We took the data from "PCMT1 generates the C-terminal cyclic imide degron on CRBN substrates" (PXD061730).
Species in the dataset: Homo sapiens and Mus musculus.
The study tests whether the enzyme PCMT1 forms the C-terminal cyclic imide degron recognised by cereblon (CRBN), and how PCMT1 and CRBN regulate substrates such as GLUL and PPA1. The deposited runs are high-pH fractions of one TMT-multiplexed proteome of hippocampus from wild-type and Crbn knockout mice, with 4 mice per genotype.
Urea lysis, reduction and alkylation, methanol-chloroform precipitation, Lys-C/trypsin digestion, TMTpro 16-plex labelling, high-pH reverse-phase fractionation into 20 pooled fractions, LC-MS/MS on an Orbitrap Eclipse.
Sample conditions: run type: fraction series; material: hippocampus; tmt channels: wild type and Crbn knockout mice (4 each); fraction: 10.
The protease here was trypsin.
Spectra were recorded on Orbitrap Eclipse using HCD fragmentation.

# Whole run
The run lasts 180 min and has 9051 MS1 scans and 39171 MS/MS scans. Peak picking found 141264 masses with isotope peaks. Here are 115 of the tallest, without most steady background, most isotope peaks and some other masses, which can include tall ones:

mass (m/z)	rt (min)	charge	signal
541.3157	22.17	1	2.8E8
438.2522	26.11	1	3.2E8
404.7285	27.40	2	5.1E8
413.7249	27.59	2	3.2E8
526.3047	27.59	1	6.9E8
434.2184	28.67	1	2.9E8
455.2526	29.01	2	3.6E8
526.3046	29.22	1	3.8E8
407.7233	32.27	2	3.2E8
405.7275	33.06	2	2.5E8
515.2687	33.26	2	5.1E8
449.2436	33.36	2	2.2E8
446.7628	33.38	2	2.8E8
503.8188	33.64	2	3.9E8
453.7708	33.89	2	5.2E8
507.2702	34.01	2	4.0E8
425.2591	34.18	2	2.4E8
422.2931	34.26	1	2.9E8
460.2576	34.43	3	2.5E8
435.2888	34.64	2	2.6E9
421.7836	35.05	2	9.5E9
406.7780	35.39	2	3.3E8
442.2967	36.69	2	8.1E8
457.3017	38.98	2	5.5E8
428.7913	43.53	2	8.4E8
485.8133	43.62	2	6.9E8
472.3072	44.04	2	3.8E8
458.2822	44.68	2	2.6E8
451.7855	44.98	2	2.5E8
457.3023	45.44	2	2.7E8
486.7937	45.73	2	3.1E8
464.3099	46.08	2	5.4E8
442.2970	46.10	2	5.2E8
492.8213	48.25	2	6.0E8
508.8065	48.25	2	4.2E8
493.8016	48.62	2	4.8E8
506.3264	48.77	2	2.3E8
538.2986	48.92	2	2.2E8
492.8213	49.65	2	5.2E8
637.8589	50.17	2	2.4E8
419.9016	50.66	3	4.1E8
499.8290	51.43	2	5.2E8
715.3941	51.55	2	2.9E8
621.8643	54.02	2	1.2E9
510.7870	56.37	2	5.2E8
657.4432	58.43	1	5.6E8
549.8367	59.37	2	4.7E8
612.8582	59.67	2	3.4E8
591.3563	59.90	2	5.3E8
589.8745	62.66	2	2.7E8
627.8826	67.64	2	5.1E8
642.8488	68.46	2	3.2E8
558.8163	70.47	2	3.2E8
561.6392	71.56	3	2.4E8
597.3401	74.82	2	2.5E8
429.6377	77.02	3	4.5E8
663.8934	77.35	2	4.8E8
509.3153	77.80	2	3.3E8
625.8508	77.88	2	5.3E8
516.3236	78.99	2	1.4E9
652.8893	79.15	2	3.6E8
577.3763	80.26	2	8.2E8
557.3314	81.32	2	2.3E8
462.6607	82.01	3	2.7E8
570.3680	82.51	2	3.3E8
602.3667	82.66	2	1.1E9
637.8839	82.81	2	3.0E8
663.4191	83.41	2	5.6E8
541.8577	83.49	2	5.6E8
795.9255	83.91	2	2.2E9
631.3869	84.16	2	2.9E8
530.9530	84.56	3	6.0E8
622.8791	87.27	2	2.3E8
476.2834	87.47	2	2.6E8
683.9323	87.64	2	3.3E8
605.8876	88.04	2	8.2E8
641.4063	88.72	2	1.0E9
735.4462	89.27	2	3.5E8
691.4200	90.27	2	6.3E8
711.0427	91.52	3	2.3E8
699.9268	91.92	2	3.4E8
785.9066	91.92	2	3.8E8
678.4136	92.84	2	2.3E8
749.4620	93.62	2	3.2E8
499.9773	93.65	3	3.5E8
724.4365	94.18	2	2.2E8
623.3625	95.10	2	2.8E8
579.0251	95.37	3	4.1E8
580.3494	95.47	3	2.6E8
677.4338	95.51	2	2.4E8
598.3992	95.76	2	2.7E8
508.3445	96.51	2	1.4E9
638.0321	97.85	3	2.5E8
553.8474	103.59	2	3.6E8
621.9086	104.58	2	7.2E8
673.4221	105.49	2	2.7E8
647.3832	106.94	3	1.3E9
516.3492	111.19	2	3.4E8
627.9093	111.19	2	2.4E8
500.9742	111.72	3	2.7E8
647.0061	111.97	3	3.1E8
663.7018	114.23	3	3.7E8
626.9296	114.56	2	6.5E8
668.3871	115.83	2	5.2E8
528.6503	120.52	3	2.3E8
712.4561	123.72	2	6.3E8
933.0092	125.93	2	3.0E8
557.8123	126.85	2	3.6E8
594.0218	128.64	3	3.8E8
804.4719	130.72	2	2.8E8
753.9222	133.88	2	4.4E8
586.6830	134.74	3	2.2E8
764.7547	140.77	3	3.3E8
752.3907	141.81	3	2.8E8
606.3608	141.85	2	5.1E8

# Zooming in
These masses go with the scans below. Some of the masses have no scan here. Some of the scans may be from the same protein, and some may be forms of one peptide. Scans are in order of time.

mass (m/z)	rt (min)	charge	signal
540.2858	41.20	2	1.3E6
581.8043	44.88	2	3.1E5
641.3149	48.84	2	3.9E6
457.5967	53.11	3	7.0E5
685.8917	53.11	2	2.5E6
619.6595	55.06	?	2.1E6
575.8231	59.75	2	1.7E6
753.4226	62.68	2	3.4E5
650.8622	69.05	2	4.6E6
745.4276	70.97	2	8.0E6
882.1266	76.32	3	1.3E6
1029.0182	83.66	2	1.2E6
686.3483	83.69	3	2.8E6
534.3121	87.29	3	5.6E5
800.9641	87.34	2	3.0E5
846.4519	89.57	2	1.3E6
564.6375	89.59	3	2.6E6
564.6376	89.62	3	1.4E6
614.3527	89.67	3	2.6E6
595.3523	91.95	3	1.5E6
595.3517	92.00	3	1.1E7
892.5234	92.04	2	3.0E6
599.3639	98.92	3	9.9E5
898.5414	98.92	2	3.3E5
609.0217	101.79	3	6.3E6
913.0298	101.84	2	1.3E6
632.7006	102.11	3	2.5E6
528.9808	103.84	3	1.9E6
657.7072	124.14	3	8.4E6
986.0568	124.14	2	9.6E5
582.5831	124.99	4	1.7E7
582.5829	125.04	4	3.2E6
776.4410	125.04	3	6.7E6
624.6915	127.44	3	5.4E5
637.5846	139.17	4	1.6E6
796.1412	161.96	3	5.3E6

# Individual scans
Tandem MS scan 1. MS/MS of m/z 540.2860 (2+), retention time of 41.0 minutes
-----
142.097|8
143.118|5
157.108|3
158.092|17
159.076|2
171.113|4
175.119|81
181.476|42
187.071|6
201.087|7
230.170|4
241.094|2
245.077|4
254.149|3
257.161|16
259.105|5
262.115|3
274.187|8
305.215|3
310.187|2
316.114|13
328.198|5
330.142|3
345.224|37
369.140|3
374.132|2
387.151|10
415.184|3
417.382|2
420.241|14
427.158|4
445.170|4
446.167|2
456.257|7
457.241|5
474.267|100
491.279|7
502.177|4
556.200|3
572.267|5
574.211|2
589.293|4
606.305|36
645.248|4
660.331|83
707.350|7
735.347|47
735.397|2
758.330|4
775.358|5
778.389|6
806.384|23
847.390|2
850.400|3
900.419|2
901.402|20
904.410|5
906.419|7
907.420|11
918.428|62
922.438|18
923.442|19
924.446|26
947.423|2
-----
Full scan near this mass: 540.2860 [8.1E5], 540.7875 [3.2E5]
Peak assignments:
y1 +R 175.12
y2 +V 274.19
y3 +A 345.22
y4 +E 474.27
y5 +D 589.29
y6 +A 660.33
b1 +(+304.21)-D 420.24
b2 +A 491.28
b3 +D 606.31
b4 +E 735.35
b5 +A 806.38
y1-H2O 157.11
y1-NH3 158.09
y2-NH3 257.16
y3-NH3 328.20
y4-H2O 456.26
y4-NH3 457.24
y5-NH3 572.27
a4 707.35
a5 778.39
internal AV-CO 143.12
internal AD-CO 159.08
internal AV 171.11
internal AD 187.07
internal EA 201.09
internal DE 245.08
internal ADE 316.11
internal ADEA 387.15
internal DEAV 415.18
intact tag 305.22
Call: (+304.21)-DADEAVR
Conf.: 0.99
Source protein: Propionyl-CoA carboxylase alpha chain, mitochondrial (Pcca, Q91ZA3)

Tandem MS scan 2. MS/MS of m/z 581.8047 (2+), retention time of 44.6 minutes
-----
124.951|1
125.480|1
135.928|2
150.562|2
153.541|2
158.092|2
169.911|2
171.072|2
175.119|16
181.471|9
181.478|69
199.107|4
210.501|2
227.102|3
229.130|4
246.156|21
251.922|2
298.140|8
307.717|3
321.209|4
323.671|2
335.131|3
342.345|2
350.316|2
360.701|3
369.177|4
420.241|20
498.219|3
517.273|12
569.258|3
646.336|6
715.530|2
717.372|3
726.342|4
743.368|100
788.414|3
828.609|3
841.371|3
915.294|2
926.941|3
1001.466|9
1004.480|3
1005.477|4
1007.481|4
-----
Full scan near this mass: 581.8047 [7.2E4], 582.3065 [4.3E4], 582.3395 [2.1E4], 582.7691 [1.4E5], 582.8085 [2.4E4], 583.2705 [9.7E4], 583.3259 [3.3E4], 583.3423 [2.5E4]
Peak assignments:
y1 +R 175.12
y2 +A 246.16
y5 +AAE 517.27
y7 +PE 743.37
b1 +(+304.21)-D 420.24
b3 +PE 646.34
b4 +A 717.37
b5 +A 788.41
y1-NH3 158.09
y2-NH3 229.13
y7-NH3 726.34
internal PE-CO 199.11
internal PE 227.10
internal PEA 298.14
internal PEAA 369.18
internal PEAAE 498.22
internal PEAAEA 569.26
Call: (+304.21)-DPEAAEAR
Conf.: 0.99
Source protein: Versican core protein (Vcan, Q62059)

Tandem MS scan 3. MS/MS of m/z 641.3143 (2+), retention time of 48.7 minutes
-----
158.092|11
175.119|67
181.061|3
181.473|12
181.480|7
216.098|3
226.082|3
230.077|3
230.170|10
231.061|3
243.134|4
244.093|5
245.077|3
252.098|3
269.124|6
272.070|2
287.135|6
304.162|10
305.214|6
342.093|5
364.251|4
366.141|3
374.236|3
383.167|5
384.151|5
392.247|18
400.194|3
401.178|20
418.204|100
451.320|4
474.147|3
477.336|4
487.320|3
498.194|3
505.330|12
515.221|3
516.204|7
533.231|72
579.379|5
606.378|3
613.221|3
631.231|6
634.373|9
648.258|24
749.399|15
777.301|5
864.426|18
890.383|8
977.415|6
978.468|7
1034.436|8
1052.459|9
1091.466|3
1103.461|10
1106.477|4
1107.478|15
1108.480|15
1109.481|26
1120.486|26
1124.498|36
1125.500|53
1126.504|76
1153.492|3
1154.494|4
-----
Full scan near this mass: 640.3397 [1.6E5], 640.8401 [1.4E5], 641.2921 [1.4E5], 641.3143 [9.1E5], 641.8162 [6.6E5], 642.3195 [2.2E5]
Peak assignments:
y1 +R 175.12
y2 +E 304.16
y3 +N 418.20
y4 +D 533.23
y5 +D 648.26
y6 +E 777.30
y7 +L 890.38
b1 +(+304.21)-S 392.25
b2 +L 505.33
b3 +E 634.37
b4 +D 749.40
b5 +D 864.43
b6 +N 978.47
y1-NH3 158.09
y2-NH3 287.14
y3-H2O 400.19
y3-NH3 401.18
y4-H2O 515.22
y4-NH3 516.20
y5-NH3 631.23
b2-H2O 487.32
a1 364.25
a2 477.34
a3 606.38
internal NE-CO 216.10
internal NE-H2O 226.08
internal DN 230.08
internal DD 231.06
internal LE 243.13
internal NE 244.09
internal ED 245.08
internal EDDN 474.15
intact tag 305.21
Call: (+304.21)-SLEDDNER
Conf.: 0.99
Source protein: ERC protein 2 (Erc2, Q6PH08)

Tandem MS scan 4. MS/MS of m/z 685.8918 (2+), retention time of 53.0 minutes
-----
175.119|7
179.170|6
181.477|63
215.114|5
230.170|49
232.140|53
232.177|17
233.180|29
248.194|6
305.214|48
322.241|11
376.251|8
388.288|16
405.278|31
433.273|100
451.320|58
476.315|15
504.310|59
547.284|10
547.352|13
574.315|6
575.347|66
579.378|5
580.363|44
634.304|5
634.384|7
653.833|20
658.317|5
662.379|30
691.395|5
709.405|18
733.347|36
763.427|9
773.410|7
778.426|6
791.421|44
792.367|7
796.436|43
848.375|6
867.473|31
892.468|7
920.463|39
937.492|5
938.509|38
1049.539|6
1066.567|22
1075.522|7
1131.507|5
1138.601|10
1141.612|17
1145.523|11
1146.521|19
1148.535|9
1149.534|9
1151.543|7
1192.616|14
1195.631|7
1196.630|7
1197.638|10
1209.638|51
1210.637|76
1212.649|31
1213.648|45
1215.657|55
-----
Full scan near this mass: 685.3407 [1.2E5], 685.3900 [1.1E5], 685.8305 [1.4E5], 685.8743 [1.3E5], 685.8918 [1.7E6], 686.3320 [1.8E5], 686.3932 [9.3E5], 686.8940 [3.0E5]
Peak assignments:
y1 +K(+304.21) 451.32
y2 +E 580.36
y3 +E 709.41
y4 +S 796.44
y5 +A 867.47
y6 +A 938.51
b1 +(+304.21)-Q 433.27
b2 +A 504.31
b3 +A 575.35
b4 +S 662.38
b5 +E 791.42
b6 +E 920.46
y3-H2O 691.40
y4-H2O 778.43
b5-H2O 773.41
a1 405.28
a2 476.32
a3 547.35
a4 634.38
a5 763.43
a6 892.47
intact tag 305.21
Call: (+304.21)-QAASEEK(+304.21)
Conf.: 0.99
Source protein: NF-kappa-B essential modulator (Ikbkg, O88522)

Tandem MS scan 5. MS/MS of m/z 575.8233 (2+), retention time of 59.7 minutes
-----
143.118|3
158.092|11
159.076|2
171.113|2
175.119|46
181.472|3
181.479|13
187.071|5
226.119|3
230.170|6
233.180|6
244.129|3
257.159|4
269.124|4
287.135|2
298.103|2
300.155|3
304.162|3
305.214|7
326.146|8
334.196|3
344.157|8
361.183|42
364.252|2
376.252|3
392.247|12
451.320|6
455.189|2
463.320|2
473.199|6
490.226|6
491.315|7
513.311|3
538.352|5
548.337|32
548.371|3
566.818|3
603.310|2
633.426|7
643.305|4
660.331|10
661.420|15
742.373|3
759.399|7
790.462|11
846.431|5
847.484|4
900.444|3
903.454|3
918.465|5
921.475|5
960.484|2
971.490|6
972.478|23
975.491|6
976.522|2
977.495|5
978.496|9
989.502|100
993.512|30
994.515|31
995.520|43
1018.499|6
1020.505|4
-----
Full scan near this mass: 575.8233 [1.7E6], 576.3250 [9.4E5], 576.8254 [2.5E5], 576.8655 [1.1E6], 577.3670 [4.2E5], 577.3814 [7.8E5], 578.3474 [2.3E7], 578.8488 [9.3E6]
Peak assignments:
y1 +R 175.12
y2 +E 304.16
y3 +G 361.18
y4 +E 490.23
y5 +I 603.31
y6 +G 660.33
y7 +V 759.40
b1 +(+304.21)-S 392.25
b2 +V 491.32
b3 +G 548.34
b4 +I 661.42
b5 +E 790.46
b6 +G 847.48
b7 +E 976.52
y1-NH3 158.09
y2-NH3 287.14
y3-NH3 344.16
y4-NH3 473.20
y6-NH3 643.31
y7-NH3 742.37
a1 364.25
a2 463.32
a4 633.43
precursor-H2O(2+) 566.82
internal GIE 300.16
intact tag 305.21
Call: (+304.21)-SVGIEGER
Conf.: 0.99
Source protein: Bridge-like lipid transfer protein family member 1 (Bltp1, A2AAE1)

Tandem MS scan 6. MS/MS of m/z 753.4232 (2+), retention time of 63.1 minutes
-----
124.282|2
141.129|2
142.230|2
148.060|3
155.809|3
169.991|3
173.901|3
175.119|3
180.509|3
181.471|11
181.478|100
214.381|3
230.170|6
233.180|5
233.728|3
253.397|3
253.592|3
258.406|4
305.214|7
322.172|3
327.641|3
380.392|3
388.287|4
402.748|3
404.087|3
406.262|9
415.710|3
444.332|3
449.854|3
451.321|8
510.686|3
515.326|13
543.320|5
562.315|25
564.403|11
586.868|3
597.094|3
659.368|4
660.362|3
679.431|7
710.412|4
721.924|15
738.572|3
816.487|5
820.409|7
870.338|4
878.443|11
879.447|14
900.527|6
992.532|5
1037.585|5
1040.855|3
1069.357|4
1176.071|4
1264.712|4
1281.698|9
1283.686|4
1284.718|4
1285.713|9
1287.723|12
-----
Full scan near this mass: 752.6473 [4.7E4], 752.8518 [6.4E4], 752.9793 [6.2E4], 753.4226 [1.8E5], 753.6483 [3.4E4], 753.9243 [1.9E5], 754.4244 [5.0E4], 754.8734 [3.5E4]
Peak assignments:
y1 +K(+304.21) 451.32
y2 +L 564.40
y3 +D 679.43
y4 +H 816.49
b1 +(+304.21)-T 406.26
b2 +H 543.32
b5-CH4SO 878.44
a2 515.33
intact tag 305.21
Call: (+304.21)-THM(+15.99)HDLK(+304.21)
Conf.: 0.90
Source protein: Septin-5 (Septin5, Q9Z2Q6)

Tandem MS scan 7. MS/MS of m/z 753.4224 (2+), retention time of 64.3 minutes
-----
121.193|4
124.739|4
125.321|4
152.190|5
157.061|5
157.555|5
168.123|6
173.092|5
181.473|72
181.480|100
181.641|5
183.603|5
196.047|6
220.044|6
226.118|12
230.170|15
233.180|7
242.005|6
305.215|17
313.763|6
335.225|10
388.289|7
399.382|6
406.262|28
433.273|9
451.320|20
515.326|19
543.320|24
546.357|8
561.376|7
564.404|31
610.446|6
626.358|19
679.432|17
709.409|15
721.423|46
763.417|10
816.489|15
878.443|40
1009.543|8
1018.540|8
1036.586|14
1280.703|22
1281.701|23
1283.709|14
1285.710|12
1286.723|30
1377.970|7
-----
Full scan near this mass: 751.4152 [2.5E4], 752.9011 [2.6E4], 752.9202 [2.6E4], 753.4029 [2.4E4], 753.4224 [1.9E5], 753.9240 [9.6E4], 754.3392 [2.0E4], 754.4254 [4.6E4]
The same precursor as scan 6. Shared peaks include that scan's b1, b2, y1, y2, y3 and y4.
Peak assignments:
y1 +K(+304.21) 451.32
y2 +L 564.40
y3 +D 679.43
y4 +H 816.49
b1 +(+304.21)-T 406.26
b2 +H 543.32
y6-CH4SO 1036.59
b3-CH4SO 626.36
b4-CH4SO 763.42
b5-CH4SO 878.44
a2 515.33
precursor-CH4SO(2+) 721.42
intact tag 305.22
Call: (+304.21)-THM(+15.99)HDLK(+304.21)
Conf.: 0.99
Source protein: Septin-5 (Septin5, Q9Z2Q6)

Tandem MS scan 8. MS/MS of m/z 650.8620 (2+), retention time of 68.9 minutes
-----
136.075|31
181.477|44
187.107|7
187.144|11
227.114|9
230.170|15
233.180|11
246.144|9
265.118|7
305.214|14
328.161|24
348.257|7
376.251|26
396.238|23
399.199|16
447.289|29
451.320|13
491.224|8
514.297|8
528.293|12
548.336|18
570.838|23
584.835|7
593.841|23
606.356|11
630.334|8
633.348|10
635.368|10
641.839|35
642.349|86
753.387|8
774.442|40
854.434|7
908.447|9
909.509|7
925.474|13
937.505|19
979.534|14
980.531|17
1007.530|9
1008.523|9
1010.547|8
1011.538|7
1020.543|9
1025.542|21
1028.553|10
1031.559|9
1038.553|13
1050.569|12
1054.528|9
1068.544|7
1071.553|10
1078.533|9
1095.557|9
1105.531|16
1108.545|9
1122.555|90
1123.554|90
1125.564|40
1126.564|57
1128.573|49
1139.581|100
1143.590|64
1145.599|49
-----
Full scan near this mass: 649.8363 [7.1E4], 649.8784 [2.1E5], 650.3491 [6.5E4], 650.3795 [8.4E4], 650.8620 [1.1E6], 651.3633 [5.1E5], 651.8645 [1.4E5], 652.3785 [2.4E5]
Peak assignments:
y2 +LN 246.14
y6 753.39
y7 +T 854.43
y8 +A 925.47
b1 +(+304.21)-A 376.25
b2 +A 447.29
b3 +T 548.34
b4 +S 635.37
b5(2+) +R 396.24
b7(2+) +YT 528.29
b8(2+) +L 584.84
y8-NH3 908.45
b5-NH3 774.44
b6-NH3 937.51
b7-NH3 1038.55
a1 348.26
precursor-NH3(2+) 642.35
imm. Y 136.08
intact tag 305.21
Call: (+304.21)-AATSRYTLN
Conf.: 0.99
Source protein: Versican core protein (Vcan, Q62059)

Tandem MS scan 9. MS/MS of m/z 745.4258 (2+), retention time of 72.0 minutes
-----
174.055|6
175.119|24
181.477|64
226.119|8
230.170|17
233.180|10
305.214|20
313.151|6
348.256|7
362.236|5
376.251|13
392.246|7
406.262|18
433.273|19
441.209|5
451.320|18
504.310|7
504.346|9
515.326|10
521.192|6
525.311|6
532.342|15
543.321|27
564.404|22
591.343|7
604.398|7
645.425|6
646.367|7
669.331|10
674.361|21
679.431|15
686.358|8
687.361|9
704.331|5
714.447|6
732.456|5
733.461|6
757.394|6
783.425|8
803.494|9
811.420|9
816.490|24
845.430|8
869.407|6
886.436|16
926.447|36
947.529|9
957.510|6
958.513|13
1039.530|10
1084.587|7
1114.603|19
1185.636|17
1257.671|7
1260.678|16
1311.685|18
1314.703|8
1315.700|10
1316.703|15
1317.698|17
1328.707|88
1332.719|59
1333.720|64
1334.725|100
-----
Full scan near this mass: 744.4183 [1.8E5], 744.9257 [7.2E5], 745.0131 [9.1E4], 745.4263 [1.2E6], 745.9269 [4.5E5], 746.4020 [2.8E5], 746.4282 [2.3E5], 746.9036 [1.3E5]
Relative to scan 7, this peptide measures about 15.99 Da lighter. Shared peaks include that scan's b1, b2, y1, y2, y3 and y4.
Peak assignments:
y1 +K(+304.21) 451.32
y2 +L 564.40
y3 +D 679.43
y4 +H 816.49
y5 +M 947.53
y6 +H 1084.59
b1 +(+304.21)-T 406.26
b2 +H 543.32
b3 +M 674.36
b4 +H 811.42
b5 +D 926.45
b6 +L 1039.53
b2-H2O 525.31
a2 515.33
a3 646.37
a4 783.43
internal HMHD 521.19
intact tag 305.21
Call: (+304.21)-THMHDLK(+304.21)
Conf.: 0.99
Source protein: Septin-5 (Septin5, Q9Z2Q6)
Probably mixed in: (+304.21)-AGVISAPQSQAR/2 at m/z 744.93, with y1 175.12, b2 433.27, b3 532.34, b4 645.43, y6 686.36, b5 732.46, y7 757.39, b6 803.49, y9 957.51

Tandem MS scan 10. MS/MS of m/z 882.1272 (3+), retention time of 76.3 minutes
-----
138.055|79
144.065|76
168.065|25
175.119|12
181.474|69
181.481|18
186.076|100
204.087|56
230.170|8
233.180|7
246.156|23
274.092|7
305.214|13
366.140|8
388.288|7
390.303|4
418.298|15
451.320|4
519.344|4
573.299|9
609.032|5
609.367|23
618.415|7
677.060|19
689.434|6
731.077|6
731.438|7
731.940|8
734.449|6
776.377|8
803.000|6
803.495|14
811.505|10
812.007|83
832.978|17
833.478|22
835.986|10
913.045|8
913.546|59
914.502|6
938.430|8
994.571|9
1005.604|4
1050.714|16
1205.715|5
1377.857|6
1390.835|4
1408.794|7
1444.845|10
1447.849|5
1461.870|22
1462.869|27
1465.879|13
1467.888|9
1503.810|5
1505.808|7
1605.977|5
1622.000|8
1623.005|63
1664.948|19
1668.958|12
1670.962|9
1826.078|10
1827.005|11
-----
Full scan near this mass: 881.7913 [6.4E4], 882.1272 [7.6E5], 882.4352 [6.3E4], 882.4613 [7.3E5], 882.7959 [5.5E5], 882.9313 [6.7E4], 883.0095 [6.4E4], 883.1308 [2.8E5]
Peak assignments:
y1 +R 175.12
y2 +A 246.16
y5 +PTE 573.30
y6 +K(+304.21) 1005.60
y8 +TV 1205.72
b1 +(+304.21)-L 418.30
b2 +T 519.34
b3 +V 618.42
b4 +K(+304.21) 1050.71
b7 +PTE 1377.86
b7(2+) 689.43
a1 390.30
ox HexNAc fragment 138.06
ox HexNAc fragment 144.07
ox HexNAc-2H2O 168.07
ox HexNAc-H2O 186.08
ox HexNAc 204.09
ox NeuAc-H2O 274.09
ox HexHexNAc 366.14
Y1(3+) 609.37
Y0(2+) 812.01
Y1(2+) 913.55
Y0 1623.01
Y1 1826.08
intact tag 305.21
Call: (+304.21)-LTVK(+304.21)PTEAR, carrying O-linked sugar of composition HexNAc2Hex2NeuAc1 (+1021.360 Da) at an undetermined site
Conf.: 0.90
Source protein: a variant or close relative of Versican core protein (Vcan, Q62059)

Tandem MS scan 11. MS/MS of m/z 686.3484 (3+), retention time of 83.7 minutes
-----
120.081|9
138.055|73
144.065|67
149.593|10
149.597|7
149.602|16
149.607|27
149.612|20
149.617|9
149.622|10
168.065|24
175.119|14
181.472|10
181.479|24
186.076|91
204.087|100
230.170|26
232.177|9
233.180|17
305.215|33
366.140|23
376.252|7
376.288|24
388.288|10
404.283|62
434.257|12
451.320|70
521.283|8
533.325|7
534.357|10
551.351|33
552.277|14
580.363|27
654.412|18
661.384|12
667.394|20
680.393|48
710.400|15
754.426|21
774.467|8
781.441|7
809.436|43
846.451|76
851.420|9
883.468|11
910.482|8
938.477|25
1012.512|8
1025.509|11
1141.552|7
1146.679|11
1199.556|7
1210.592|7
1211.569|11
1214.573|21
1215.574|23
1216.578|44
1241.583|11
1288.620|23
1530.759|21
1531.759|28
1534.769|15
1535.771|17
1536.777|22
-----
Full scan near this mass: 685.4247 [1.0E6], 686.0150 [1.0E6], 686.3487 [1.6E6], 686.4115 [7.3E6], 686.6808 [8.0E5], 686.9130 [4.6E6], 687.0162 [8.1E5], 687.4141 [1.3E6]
Peak assignments:
y1 +K(+304.21) 451.32
y2 +E 580.36
y3 +S 667.39
y4 +S 754.43
y5 +E 883.47
y6 +E 1012.51
y7 +E 1141.55
y8 +F 1288.62
b1 +(+304.21)-V 404.28
b2 +F 551.35
b3 +E 680.39
b4 +E 809.44
b5 +E 938.48
b6 +S 1025.51
b8 +SE 1241.58
a1 376.29
a4 781.44
a5 910.48
ox HexNAc fragment 138.06
ox HexNAc fragment 144.07
ox HexNAc-2H2O 168.07
ox HexNAc-H2O 186.08
ox HexNAc 204.09
ox HexHexNAc 366.14
Y0(2+) 846.45
imm. F 120.08
intact tag 305.22
Call: (+304.21)-VFEEESSEK(+304.21) and O-linked sugar of composition HexNAc1Hex1 (+365.132 Da), position not fixed by the fragments
Conf.: 0.90
Source protein: Versican core protein (Vcan, Q62059)

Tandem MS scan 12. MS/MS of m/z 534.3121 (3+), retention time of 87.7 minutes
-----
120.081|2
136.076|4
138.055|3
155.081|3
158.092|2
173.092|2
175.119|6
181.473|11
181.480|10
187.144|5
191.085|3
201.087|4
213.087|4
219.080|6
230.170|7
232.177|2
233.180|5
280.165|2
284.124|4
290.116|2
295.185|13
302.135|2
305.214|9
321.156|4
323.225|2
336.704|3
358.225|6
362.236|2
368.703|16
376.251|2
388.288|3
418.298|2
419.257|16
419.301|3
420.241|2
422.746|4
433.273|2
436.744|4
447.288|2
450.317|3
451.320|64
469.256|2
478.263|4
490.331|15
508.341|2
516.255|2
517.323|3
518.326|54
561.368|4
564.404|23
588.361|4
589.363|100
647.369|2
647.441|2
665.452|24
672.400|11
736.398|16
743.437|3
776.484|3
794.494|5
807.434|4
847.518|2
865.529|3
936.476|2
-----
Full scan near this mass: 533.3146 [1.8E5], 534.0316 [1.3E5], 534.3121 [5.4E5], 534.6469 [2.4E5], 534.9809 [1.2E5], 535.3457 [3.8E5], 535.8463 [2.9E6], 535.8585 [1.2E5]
Peak assignments:
y1 +K(+304.21) 451.32
y2 +L 564.40
y3 +T 665.45
y4 +E 794.49
y5 +A 865.53
y5(2+) 433.27
b1 +(+304.21)-G 362.24
b2 +G 419.26
b3 +V 518.33
b4 +A 589.36
b5 +M(+15.99) 736.40
b6 +A 807.43
b7 +E 936.48
y3-H2O 647.44
y4-H2O 776.48
y5-H2O 847.52
b5-CH4SO 672.40
b6-CH4SO 743.44
a3 490.33
a4 561.37
internal AE-CO 173.09
internal AM(+15.99)-CO 191.09
internal AE 201.09
internal AM(+15.99) 219.08
internal AET-H2O 284.12
internal AM(+15.99)A 290.12
internal AET 302.14
intact tag 305.21
Call: (+304.21)-GGVAM(+15.99)AETLK(+304.21)
Conf.: 0.99
Source protein: Ran GTPase-activating protein 1 (Rangap1, P46061)

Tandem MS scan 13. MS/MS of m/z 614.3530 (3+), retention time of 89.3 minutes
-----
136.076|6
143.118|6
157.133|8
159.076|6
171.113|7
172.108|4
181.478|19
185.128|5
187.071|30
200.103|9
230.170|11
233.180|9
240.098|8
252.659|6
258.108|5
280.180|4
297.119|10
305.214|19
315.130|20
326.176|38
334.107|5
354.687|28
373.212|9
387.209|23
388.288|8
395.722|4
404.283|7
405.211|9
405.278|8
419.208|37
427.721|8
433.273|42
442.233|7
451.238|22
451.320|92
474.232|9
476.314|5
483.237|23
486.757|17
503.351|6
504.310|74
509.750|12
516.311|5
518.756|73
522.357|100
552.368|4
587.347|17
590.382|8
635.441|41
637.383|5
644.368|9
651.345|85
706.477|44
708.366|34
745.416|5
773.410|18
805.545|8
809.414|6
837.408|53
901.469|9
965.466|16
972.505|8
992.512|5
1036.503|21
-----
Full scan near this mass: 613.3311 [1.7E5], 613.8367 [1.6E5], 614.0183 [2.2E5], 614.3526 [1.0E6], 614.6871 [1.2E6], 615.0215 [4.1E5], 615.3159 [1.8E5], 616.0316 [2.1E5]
Peak assignments:
y1 +K(+304.21) 451.32
y2 +A 522.36
y3 +L 635.44
y4 +A 706.48
y5 +V 805.55
b1 +(+304.21)-Q 433.27
b2 +A 504.31
b3 +M(+15.99) 651.35
b4 +G 708.37
b5 +E 837.41
b6 +Q 965.47
b7 +A 1036.50
y9-NH3(2+) 587.35
b4-CH4SO 644.37
b5-CH4SO 773.41
b6-CH4SO 901.47
b7-CH4SO 972.51
a1 405.28
a2 476.31
a5 809.41
internal AV-CO 143.12
internal AL-CO 157.13
internal GE-CO 159.08
internal AV 171.11
internal QA-CO 172.11
internal AL 185.13
internal GE 187.07
internal QA 200.10
internal EQ-H2O 240.10
internal EQ 258.11
internal GEQ-H2O 297.12
internal GEQ 315.13
internal M(+15.99)GE 334.11
intact tag 305.21
Call: (+304.21)-QAM(+15.99)GEQAVALAK(+304.21)
Conf.: 0.99
Source protein: Propionyl-CoA carboxylase alpha chain, mitochondrial (Pcca, Q91ZA3)

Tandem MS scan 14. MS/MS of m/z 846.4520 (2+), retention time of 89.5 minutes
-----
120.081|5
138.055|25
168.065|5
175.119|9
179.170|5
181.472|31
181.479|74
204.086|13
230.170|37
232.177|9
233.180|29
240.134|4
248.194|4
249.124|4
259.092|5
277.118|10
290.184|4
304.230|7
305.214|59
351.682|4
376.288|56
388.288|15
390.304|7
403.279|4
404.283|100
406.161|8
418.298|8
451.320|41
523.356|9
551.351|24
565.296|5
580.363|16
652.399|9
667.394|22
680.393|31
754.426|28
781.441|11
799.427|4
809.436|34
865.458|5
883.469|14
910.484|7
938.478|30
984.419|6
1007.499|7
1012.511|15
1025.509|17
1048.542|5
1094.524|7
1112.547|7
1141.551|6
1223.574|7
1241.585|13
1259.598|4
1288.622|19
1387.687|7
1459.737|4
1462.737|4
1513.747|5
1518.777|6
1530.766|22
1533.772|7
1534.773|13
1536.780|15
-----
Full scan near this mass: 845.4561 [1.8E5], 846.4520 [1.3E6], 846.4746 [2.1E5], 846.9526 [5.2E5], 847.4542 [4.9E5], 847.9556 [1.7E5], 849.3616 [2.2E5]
Peak assignments:
y1 +K(+304.21) 451.32
y2 +E 580.36
y3 +S 667.39
y4 +S 754.43
y5 +E 883.47
y6 +E 1012.51
y7 +E 1141.55
y8 +F 1288.62
b1 +(+304.21)-V 404.28
b2 +F 551.35
b3 +E 680.39
b4 +E 809.44
b5 +E 938.48
b6 +S 1025.51
b7 +S 1112.55
b8 +E 1241.59
y5-H2O 865.46
b6-H2O 1007.50
b7-H2O 1094.52
b8-H2O 1223.57
a1 376.29
a2 523.36
a3 652.40
a4 781.44
a5 910.48
internal FE-CO 249.12
internal EE 259.09
internal FE 277.12
internal FEE 406.16
imm. F 120.08
intact tag 305.21
Call: (+304.21)-VFEEESSEK(+304.21)
Conf.: 0.99
Source protein: Versican core protein (Vcan, Q62059)

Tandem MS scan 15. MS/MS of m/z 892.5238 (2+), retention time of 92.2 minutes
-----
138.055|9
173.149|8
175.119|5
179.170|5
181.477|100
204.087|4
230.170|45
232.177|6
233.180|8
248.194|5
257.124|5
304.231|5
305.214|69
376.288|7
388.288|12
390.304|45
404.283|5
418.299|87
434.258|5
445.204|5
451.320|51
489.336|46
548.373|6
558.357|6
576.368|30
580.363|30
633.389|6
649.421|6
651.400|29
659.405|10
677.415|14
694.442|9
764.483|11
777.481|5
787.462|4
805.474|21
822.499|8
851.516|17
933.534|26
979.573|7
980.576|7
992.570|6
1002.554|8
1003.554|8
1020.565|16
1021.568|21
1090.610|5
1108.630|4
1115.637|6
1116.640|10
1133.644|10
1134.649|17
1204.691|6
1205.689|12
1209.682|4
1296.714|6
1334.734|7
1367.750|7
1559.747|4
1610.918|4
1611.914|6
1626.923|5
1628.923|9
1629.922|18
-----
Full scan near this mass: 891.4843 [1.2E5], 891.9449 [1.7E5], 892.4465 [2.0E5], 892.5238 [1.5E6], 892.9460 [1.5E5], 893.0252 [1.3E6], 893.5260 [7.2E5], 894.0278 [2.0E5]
Peak assignments:
y1 +K(+304.21) 451.32
y2 +E 580.36
y3 +A 651.40
y4 +L 764.48
y5 +S 851.52
y6 +Q 979.57
b1 +(+304.21)-L 418.30
b2 +A 489.34
b3 +S 576.37
b4 +T 677.42
b5 +Q 805.47
b6 +Q 933.53
b7 +S 1020.57
b8 +L 1133.64
b9 +A 1204.69
y3-H2O 633.39
y7-NH3 1090.61
b3-H2O 558.36
b4-H2O 659.41
b5-H2O 787.46
b7-H2O 1002.55
b8-H2O 1115.64
a1 390.30
a3 548.37
a4 649.42
a5 777.48
a7 992.57
internal QQ 257.12
internal STQQ 445.20
intact tag 305.21
y6 isotope 980.58
b7-H2O isotope 1003.55
Call: (+304.21)-LASTQQSLAEK(+304.21)
Conf.: 0.99
Source protein: ERC protein 2 (Erc2, Q6PH08)

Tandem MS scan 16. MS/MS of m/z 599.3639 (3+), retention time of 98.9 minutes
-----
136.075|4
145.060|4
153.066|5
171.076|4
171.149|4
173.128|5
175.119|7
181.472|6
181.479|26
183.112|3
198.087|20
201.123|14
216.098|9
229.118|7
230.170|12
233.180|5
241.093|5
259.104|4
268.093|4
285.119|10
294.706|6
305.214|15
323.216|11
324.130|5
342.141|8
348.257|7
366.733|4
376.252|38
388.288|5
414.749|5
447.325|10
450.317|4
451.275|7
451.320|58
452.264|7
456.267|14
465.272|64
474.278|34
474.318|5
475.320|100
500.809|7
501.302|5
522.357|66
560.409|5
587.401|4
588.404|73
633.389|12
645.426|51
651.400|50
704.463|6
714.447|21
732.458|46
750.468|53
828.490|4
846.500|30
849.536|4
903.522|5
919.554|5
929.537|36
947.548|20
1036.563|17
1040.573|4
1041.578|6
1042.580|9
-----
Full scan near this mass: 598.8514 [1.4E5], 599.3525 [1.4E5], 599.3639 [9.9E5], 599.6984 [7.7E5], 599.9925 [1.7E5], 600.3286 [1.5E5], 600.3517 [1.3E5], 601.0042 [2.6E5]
Peak assignments:
y1 +K(+304.21) 451.32
y2 +A 522.36
y3 +E 651.40
y4 +V 750.47
y5 +V 849.54
b1 +(+304.21)-A 376.25
b2 +V 475.32
b3 +I 588.40
b4 +G 645.43
b5 +S 732.46
b6 +N 846.50
b7 +T 947.55
y3-H2O 633.39
y4-H2O(2+) 366.73
b5-H2O 714.45
b6-H2O 828.49
b7-H2O 929.54
a1 348.26
a2 447.33
a3 560.41
a5 704.46
a7 919.55
internal GS 145.06
internal TV-CO 173.13
internal TV-H2O 183.11
internal NT-H2O 198.09
internal TV 201.12
internal NT 216.10
internal VE 229.12
internal GSN-H2O 241.09
internal GSN 259.10
intact tag 305.21
Call: (+304.21)-AVIGSNTVVEAK(+304.21)
Conf.: 0.99
Source protein: Septin-5 (Septin5, Q9Z2Q6)

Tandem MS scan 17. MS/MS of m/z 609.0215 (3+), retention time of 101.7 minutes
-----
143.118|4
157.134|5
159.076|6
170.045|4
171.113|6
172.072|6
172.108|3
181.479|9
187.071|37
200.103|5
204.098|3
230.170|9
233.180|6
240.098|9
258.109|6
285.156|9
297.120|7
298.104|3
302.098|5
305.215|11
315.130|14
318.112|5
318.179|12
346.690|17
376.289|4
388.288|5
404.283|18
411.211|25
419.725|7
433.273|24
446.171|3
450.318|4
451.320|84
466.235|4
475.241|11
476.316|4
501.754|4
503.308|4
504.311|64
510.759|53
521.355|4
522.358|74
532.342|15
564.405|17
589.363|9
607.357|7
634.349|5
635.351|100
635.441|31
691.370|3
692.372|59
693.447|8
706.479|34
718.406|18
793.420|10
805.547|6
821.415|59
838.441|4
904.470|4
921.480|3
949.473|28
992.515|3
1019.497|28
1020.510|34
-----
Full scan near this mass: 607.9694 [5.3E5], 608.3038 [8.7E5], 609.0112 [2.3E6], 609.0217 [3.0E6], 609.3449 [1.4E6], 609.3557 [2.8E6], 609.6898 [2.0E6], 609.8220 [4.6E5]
Compared with scan 13, this peptide measures about 15.99 Da lighter. Shared peaks include that scan's b1, b2, y1, y2, y3, y4 and y5. Moved by the same mass: that scan's b3 to 635.35, b4 to 692.37, b5 to 821.42, b6 to 949.47, b7 to 1020.51.
Peak assignments:
y1 +K(+304.21) 451.32
y2 +A 522.36
y3 +L 635.44
y4 +A 706.48
y5 +V 805.55
b1 +(+304.21)-Q 433.27
b2 +A 504.31
b3 +M 635.35
b4 +G 692.37
b5 +E 821.42
b6 +Q 949.47
b7 +A 1020.51
a2 476.32
a3 607.36
a5 793.42
a6 921.48
a7 992.52
internal AV-CO 143.12
internal GE-CO 159.08
internal AV 171.11
internal QA-CO 172.11
internal GE 187.07
internal QA 200.10
internal EQ-H2O 240.10
internal EQ 258.11
internal GEQ-H2O 297.12
internal GEQ 315.13
internal MGE 318.11
internal MGEQ 446.17
intact tag 305.22
Call: (+304.21)-QAMGEQAVALAK(+304.21)
Conf.: 0.99
Source protein: Propionyl-CoA carboxylase alpha chain, mitochondrial (Pcca, Q91ZA3)

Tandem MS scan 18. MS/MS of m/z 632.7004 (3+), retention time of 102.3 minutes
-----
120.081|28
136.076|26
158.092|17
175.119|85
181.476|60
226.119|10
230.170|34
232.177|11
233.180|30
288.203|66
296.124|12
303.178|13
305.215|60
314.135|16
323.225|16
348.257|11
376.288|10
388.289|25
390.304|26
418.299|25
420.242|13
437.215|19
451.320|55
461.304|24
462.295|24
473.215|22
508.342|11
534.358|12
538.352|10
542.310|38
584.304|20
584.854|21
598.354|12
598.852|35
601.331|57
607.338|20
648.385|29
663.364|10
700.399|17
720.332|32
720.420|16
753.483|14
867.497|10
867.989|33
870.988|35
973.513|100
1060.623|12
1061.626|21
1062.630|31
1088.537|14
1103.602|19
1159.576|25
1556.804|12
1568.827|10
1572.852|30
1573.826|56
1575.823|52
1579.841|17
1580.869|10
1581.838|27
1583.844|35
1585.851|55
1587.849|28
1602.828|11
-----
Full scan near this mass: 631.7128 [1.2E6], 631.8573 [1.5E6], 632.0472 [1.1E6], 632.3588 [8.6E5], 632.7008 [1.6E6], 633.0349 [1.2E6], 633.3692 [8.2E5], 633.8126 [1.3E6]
Peak assignments:
y1 +R 175.12
y2 +I 288.20
y5 +PSE 601.33
y6 +V 700.40
y8 +C(+57.02)L 973.51
y9 +D 1088.54
y10 +A 1159.58
b3(2+) +(+304.21)-K(+304.21)AD 462.30
b4(2+) +C(+57.02) 542.31
b5(2+) +L 598.85
b6(2+) +V 648.39
y1-NH3 158.09
y5-NH3 584.30
internal PSE-H2O 296.12
internal PSE 314.14
intact tag 305.22
Call: (+304.21)-K(+304.21)ADC(+57.02)LVPSEIR
Conf.: 0.99
Source protein: Septin-5 (Septin5, Q9Z2Q6)

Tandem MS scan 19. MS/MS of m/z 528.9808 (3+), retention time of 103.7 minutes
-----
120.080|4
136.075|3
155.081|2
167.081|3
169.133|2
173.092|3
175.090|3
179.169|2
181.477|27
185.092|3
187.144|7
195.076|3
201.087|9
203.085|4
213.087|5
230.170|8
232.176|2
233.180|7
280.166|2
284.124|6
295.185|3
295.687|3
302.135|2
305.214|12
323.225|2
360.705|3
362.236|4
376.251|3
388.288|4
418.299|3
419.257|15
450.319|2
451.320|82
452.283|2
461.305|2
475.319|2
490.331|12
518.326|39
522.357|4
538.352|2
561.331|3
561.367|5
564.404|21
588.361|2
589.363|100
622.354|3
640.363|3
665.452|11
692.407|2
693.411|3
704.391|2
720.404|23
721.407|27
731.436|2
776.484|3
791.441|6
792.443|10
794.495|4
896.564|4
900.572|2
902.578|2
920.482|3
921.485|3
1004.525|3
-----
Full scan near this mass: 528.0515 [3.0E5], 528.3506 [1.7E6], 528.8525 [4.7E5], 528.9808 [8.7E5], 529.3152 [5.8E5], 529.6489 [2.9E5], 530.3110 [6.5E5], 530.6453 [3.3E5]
Against scan 12, the neutral mass is about 15.99 Da lighter. The peaks in common include that scan's b1, b2, b3, b4, y1, y2, y3 and y4. Shifted by that mass: that scan's b5 to 720.40, b6 to 791.44, b7 to 920.48.
Peak assignments:
y1 +K(+304.21) 451.32
y2 +L 564.40
y3 +T 665.45
y4 +E 794.50
b1 +(+304.21)-G 362.24
b2 +G 419.26
b3 +V 518.33
b4 +A 589.36
b5 +M 720.40
b6 +A 791.44
b7 +E 920.48
y4-H2O 776.48
a3 490.33
a4 561.37
a5 692.41
internal AE-CO 173.09
internal AM-CO 175.09
internal AE 201.09
internal AM 203.09
internal AET-H2O 284.12
internal AET 302.14
intact tag 305.21
Call: (+304.21)-GGVAMAETLK(+304.21)
Conf.: 0.99
Source protein: Ran GTPase-activating protein 1 (Rangap1, P46061)

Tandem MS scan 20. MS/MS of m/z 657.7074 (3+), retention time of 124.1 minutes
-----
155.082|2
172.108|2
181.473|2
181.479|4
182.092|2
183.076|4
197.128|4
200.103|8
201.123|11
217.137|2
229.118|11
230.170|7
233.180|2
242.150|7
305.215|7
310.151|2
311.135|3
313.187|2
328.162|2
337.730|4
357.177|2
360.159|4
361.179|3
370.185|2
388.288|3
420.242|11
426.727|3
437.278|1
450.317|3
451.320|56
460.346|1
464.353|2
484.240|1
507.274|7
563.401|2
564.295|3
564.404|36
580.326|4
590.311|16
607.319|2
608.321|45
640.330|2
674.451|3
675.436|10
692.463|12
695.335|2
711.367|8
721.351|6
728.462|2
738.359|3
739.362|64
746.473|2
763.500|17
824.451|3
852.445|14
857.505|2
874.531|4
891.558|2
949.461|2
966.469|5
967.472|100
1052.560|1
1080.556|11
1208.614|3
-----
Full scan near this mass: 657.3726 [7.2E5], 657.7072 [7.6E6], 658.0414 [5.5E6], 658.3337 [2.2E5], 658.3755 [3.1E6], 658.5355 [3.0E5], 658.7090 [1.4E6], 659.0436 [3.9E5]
Peak assignments:
y1 +K(+304.21) 451.32
y2 +L 564.40
y3 +Q 692.46
y4 +A 763.50
y5 +Q 891.56
b1 +(+304.21)-D 420.24
b2 +S 507.27
b3 +T 608.32
b4 +M 739.36
b5 +L 852.45
b6 +D 967.47
b7 +L 1080.56
b8 +Q 1208.61
y3-H2O 674.45
y3-NH3 675.44
y4-NH3 746.47
y5-NH3 874.53
b3-H2O 590.31
b4-H2O 721.35
b6-H2O 949.46
a3 580.33
a4 711.37
a5 824.45
a7 1052.56
internal QA-CO 172.11
internal QA 200.10
internal LD-CO 201.12
internal LD 229.12
internal LQ 242.15
internal LQA 313.19
internal QAQ 328.16
internal DLQ 357.18
internal MLD 360.16
intact tag 305.22
Call: (+304.21)-DSTMLDLQAQLK(+304.21)
Conf.: 0.99
Source protein: ERC protein 2 (Erc2, Q6PH08)

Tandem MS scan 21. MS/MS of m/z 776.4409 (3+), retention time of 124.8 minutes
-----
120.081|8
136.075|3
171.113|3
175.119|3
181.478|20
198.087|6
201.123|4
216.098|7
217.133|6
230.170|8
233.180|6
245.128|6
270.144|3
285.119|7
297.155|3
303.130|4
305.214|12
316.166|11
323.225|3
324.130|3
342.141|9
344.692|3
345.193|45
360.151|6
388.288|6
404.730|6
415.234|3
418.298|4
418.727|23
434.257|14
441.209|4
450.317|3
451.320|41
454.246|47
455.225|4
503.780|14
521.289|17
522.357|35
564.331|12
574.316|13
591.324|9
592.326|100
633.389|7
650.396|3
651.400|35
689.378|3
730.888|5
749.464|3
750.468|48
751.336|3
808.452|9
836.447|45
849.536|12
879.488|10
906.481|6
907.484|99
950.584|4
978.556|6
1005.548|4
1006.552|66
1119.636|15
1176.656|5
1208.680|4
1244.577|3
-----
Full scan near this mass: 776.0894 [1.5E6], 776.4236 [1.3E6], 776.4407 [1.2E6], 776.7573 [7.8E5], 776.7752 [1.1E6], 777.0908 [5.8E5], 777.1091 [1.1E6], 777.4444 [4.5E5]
Relative to scan 16, the neutral mass is about 531.23 Da heavier. Recurring here: scan 16's y1, y2, y3, y4 and y5. Shifted by that mass: that scan's b1 to 907.48 (b6 here), b2 to 1006.55 (b7 here), b3 to 1119.64 (b8 here), b4 to 1176.66 (b9 here).
Peak assignments:
y1 +K(+304.21) 451.32
y2 +A 522.36
y3 +E 651.40
y4 +V 750.47
y5 +V 849.54
y6 +T 950.58
y9 +GSN 1208.68
b1 +(+304.21)-E 434.26
b2 +S 521.29
b3 +A 592.33
b4 +P 689.38
b5 +F 836.45
b6 +A 907.48
b7 +V 1006.55
b8 +I 1119.64
b9 +G 1176.66
y3-H2O 633.39
b3-H2O 574.32
a3 564.33
a5 808.45
a6 879.49
a7 978.56
internal AV 171.11
internal NT-H2O 198.09
internal TV 201.12
internal NT 216.10
internal PF-CO 217.13
internal PF 245.13
internal SNT-H2O 285.12
internal SNT 303.13
internal APF 316.17
internal GSNT 360.15
internal PFAV 415.23
imm. F 120.08
intact tag 305.21
Call: (+304.21)-ESAPFAVIGSNTVVEAK(+304.21)
Conf.: 0.99
Source protein: Septin-5 (Septin5, Q9Z2Q6)

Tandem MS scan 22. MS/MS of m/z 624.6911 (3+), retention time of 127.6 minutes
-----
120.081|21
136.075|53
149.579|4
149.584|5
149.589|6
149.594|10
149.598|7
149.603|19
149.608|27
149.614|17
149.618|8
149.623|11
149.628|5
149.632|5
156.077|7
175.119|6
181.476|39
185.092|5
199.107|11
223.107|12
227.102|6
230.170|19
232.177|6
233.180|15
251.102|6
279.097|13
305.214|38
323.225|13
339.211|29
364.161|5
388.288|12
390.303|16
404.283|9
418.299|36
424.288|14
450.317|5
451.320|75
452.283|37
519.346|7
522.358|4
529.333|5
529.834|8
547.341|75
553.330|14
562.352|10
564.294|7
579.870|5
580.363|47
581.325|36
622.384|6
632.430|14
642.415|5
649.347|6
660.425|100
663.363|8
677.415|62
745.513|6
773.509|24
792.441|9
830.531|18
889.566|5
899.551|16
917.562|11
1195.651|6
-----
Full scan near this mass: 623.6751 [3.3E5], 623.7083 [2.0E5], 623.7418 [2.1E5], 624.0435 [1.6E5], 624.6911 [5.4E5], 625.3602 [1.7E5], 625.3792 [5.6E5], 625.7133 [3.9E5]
Peak assignments:
y1 +K(+304.21) 451.32
y2 +Q(+0.98) 580.36
y3 +P 677.42
y3(2+) 339.21
y4 +D 792.44
y9(2+) 663.36
b1 +(+304.21)-I 418.30
b2 +E 547.34
b3 +L 660.43
b4 +L 773.51
b5 +G 830.53
b6 +S 917.56
b8 +YD 1195.65
y2-H2O 562.35
b2-H2O 529.33
b3-H2O 642.42
b6-H2O 899.55
a1 390.30
a2 519.35
a3 632.43
a4 745.51
a6 889.57
internal PQ(+0.98)-CO 199.11
internal SY-CO 223.11
internal PQ(+0.98) 227.10
internal SY 251.10
internal YD 279.10
imm. Y 136.08
intact tag 305.21
Call: (+304.21)-IELLGSYDPQ(+0.98)K(+304.21)
Conf.: 0.99
Source protein: Low molecular weight phosphotyrosine protein phosphatase (Acp1, Q9D358)

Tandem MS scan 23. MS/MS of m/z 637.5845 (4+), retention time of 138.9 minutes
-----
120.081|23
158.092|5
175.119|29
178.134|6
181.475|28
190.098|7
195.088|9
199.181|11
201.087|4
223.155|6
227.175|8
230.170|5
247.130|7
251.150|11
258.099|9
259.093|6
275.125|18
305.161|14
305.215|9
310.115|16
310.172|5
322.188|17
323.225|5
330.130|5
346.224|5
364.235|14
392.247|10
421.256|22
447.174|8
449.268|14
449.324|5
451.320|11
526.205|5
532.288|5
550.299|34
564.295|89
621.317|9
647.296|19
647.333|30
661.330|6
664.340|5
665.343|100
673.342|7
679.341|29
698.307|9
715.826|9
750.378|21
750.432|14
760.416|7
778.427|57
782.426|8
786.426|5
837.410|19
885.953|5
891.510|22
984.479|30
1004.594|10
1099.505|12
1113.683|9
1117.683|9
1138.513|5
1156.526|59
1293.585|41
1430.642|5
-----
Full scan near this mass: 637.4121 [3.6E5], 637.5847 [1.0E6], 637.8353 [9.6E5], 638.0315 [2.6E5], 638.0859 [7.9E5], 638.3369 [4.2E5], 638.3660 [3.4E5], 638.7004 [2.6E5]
Peak assignments:
y1 +R 175.12
y2 +F 322.19
y3 +V 421.26
y4 +E 550.30
y5 +E 679.34
y6 +A 750.38
y7 +S 837.41
y8 +F 984.48
y9 +D 1099.51
y10 +G 1156.53
y11 +H 1293.59
y11(2+) 647.30
y12 +H 1430.64
y12(2+) 715.83
b1 +(+304.21)-S 392.25
b2 +G 449.27
b3 +D 564.30
b4 +T 665.34
b5 +L 778.43
b6 +L 891.51
b7 +L 1004.59
b8 +L 1117.68
b12(2+) 782.43
y1-NH3 158.09
y2-NH3 305.16
y4-H2O 532.29
y5-H2O 661.33
y10-H2O 1138.51
b4-H2O 647.33
b5-H2O 760.42
a5 750.43
internal HG 195.09
internal LL-CO 199.18
internal AE 201.09
internal LH-CO 223.16
internal LL 227.18
internal HH-CO 247.13
internal LH 251.15
internal EE 259.09
internal HH 275.13
internal HGD 310.12
internal AEE 330.13
internal LLH 364.24
internal HHGD 447.17
imm. F 120.08
intact tag 305.22
Call: (+304.21)-SGDTLLLLHHGDFSAEEVFR
Conf.: 0.99
Source protein: Transmembrane protein 43 (Tmem43, Q9DBS1)

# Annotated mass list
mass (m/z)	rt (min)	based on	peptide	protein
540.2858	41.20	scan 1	(+304.21)-DADEAVR	Pcca
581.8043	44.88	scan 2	(+304.21)-DPEAAEAR	Vcan
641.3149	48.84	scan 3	(+304.21)-SLEDDNER	Erc2
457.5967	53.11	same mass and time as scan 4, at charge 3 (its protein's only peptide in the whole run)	(+304.21)-QAASEEK(+304.21)	Ikbkg (rests on one peptide)
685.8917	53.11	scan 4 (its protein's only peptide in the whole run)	(+304.21)-QAASEEK(+304.21)	Ikbkg (rests on one peptide)
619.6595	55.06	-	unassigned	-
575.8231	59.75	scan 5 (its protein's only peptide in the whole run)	(+304.21)-SVGIEGER	Bltp1 (rests on one peptide)
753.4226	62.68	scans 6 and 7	(+304.21)-THM(+15.99)HDLK(+304.21)	Septin5
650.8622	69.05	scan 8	(+304.21)-AATSRYTLN	Vcan
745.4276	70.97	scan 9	(+304.21)-THMHDLK(+304.21)	Septin5
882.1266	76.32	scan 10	(+304.21)-LTVK(+304.21)PTEAR with O-linked sugar of composition HexNAc2Hex2NeuAc1 (+1021.360 Da) (unlocalised)	a variant or close relative of Vcan
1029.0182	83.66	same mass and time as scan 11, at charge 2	(+304.21)-VFEEESSEK(+304.21) + O-linked sugar of composition HexNAc1Hex1 (+365.132 Da) (site open)	Vcan
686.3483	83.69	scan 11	(+304.21)-VFEEESSEK(+304.21) with O-linked sugar of composition HexNAc1Hex1 (+365.132 Da) (unlocalised)	Vcan
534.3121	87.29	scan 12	(+304.21)-GGVAM(+15.99)AETLK(+304.21)	Rangap1
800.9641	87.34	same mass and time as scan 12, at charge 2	(+304.21)-GGVAM(+15.99)AETLK(+304.21)	Rangap1
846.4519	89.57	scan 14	(+304.21)-VFEEESSEK(+304.21)	Vcan
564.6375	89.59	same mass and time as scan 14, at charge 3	(+304.21)-VFEEESSEK(+304.21)	Vcan
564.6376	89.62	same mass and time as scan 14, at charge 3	(+304.21)-VFEEESSEK(+304.21)	Vcan
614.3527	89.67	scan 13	(+304.21)-QAM(+15.99)GEQAVALAK(+304.21)	Pcca
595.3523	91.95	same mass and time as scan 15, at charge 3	(+304.21)-LASTQQSLAEK(+304.21)	Erc2
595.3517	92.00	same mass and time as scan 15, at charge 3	(+304.21)-LASTQQSLAEK(+304.21)	Erc2
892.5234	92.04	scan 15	(+304.21)-LASTQQSLAEK(+304.21)	Erc2
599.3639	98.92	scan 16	(+304.21)-AVIGSNTVVEAK(+304.21)	Septin5
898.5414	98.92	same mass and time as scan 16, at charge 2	(+304.21)-AVIGSNTVVEAK(+304.21)	Septin5
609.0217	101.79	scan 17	(+304.21)-QAMGEQAVALAK(+304.21)	Pcca
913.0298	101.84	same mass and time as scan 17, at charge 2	(+304.21)-QAMGEQAVALAK(+304.21)	Pcca
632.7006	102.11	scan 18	(+304.21)-K(+304.21)ADC(+57.02)LVPSEIR	Septin5
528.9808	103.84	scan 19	(+304.21)-GGVAMAETLK(+304.21)	Rangap1
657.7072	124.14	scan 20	(+304.21)-DSTMLDLQAQLK(+304.21)	Erc2
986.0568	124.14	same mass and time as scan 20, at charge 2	(+304.21)-DSTMLDLQAQLK(+304.21)	Erc2
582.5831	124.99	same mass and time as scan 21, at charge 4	(+304.21)-ESAPFAVIGSNTVVEAK(+304.21)	Septin5
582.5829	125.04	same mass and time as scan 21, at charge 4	(+304.21)-ESAPFAVIGSNTVVEAK(+304.21)	Septin5
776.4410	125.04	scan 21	(+304.21)-ESAPFAVIGSNTVVEAK(+304.21)	Septin5
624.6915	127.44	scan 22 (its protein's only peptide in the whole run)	(+304.21)-IELLGSYDPQ(+0.98)K(+304.21)	Acp1 (rests on one peptide)
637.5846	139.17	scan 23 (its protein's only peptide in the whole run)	(+304.21)-SGDTLLLLHHGDFSAEEVFR	Tmem43 (rests on one peptide)
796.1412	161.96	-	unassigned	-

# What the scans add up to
- Scans 1, 13 and 17: 2 peptides of Propionyl-CoA carboxylase alpha chain, mitochondrial (Pcca, Q91ZA3). These scans cover residues 197-203 and 310-321 of its 724 residues.
- Scans 2, 8, 10, 11 and 14: 4 peptides of Versican core protein (Vcan, Q62059) or of its close relatives.
- Scans 3, 15 and 20: 3 peptides of ERC protein 2 (Erc2, Q6PH08). These scans cover residues 144-155, 321-328 and 823-833 of its 957 residues.
- Scans 6, 7, 9, 16, 18 and 21: 4 peptides of Septin-5 (Septin5, Q9Z2Q6). These scans cover residues 190-200, 240-256 and 290-296 of its 369 residues.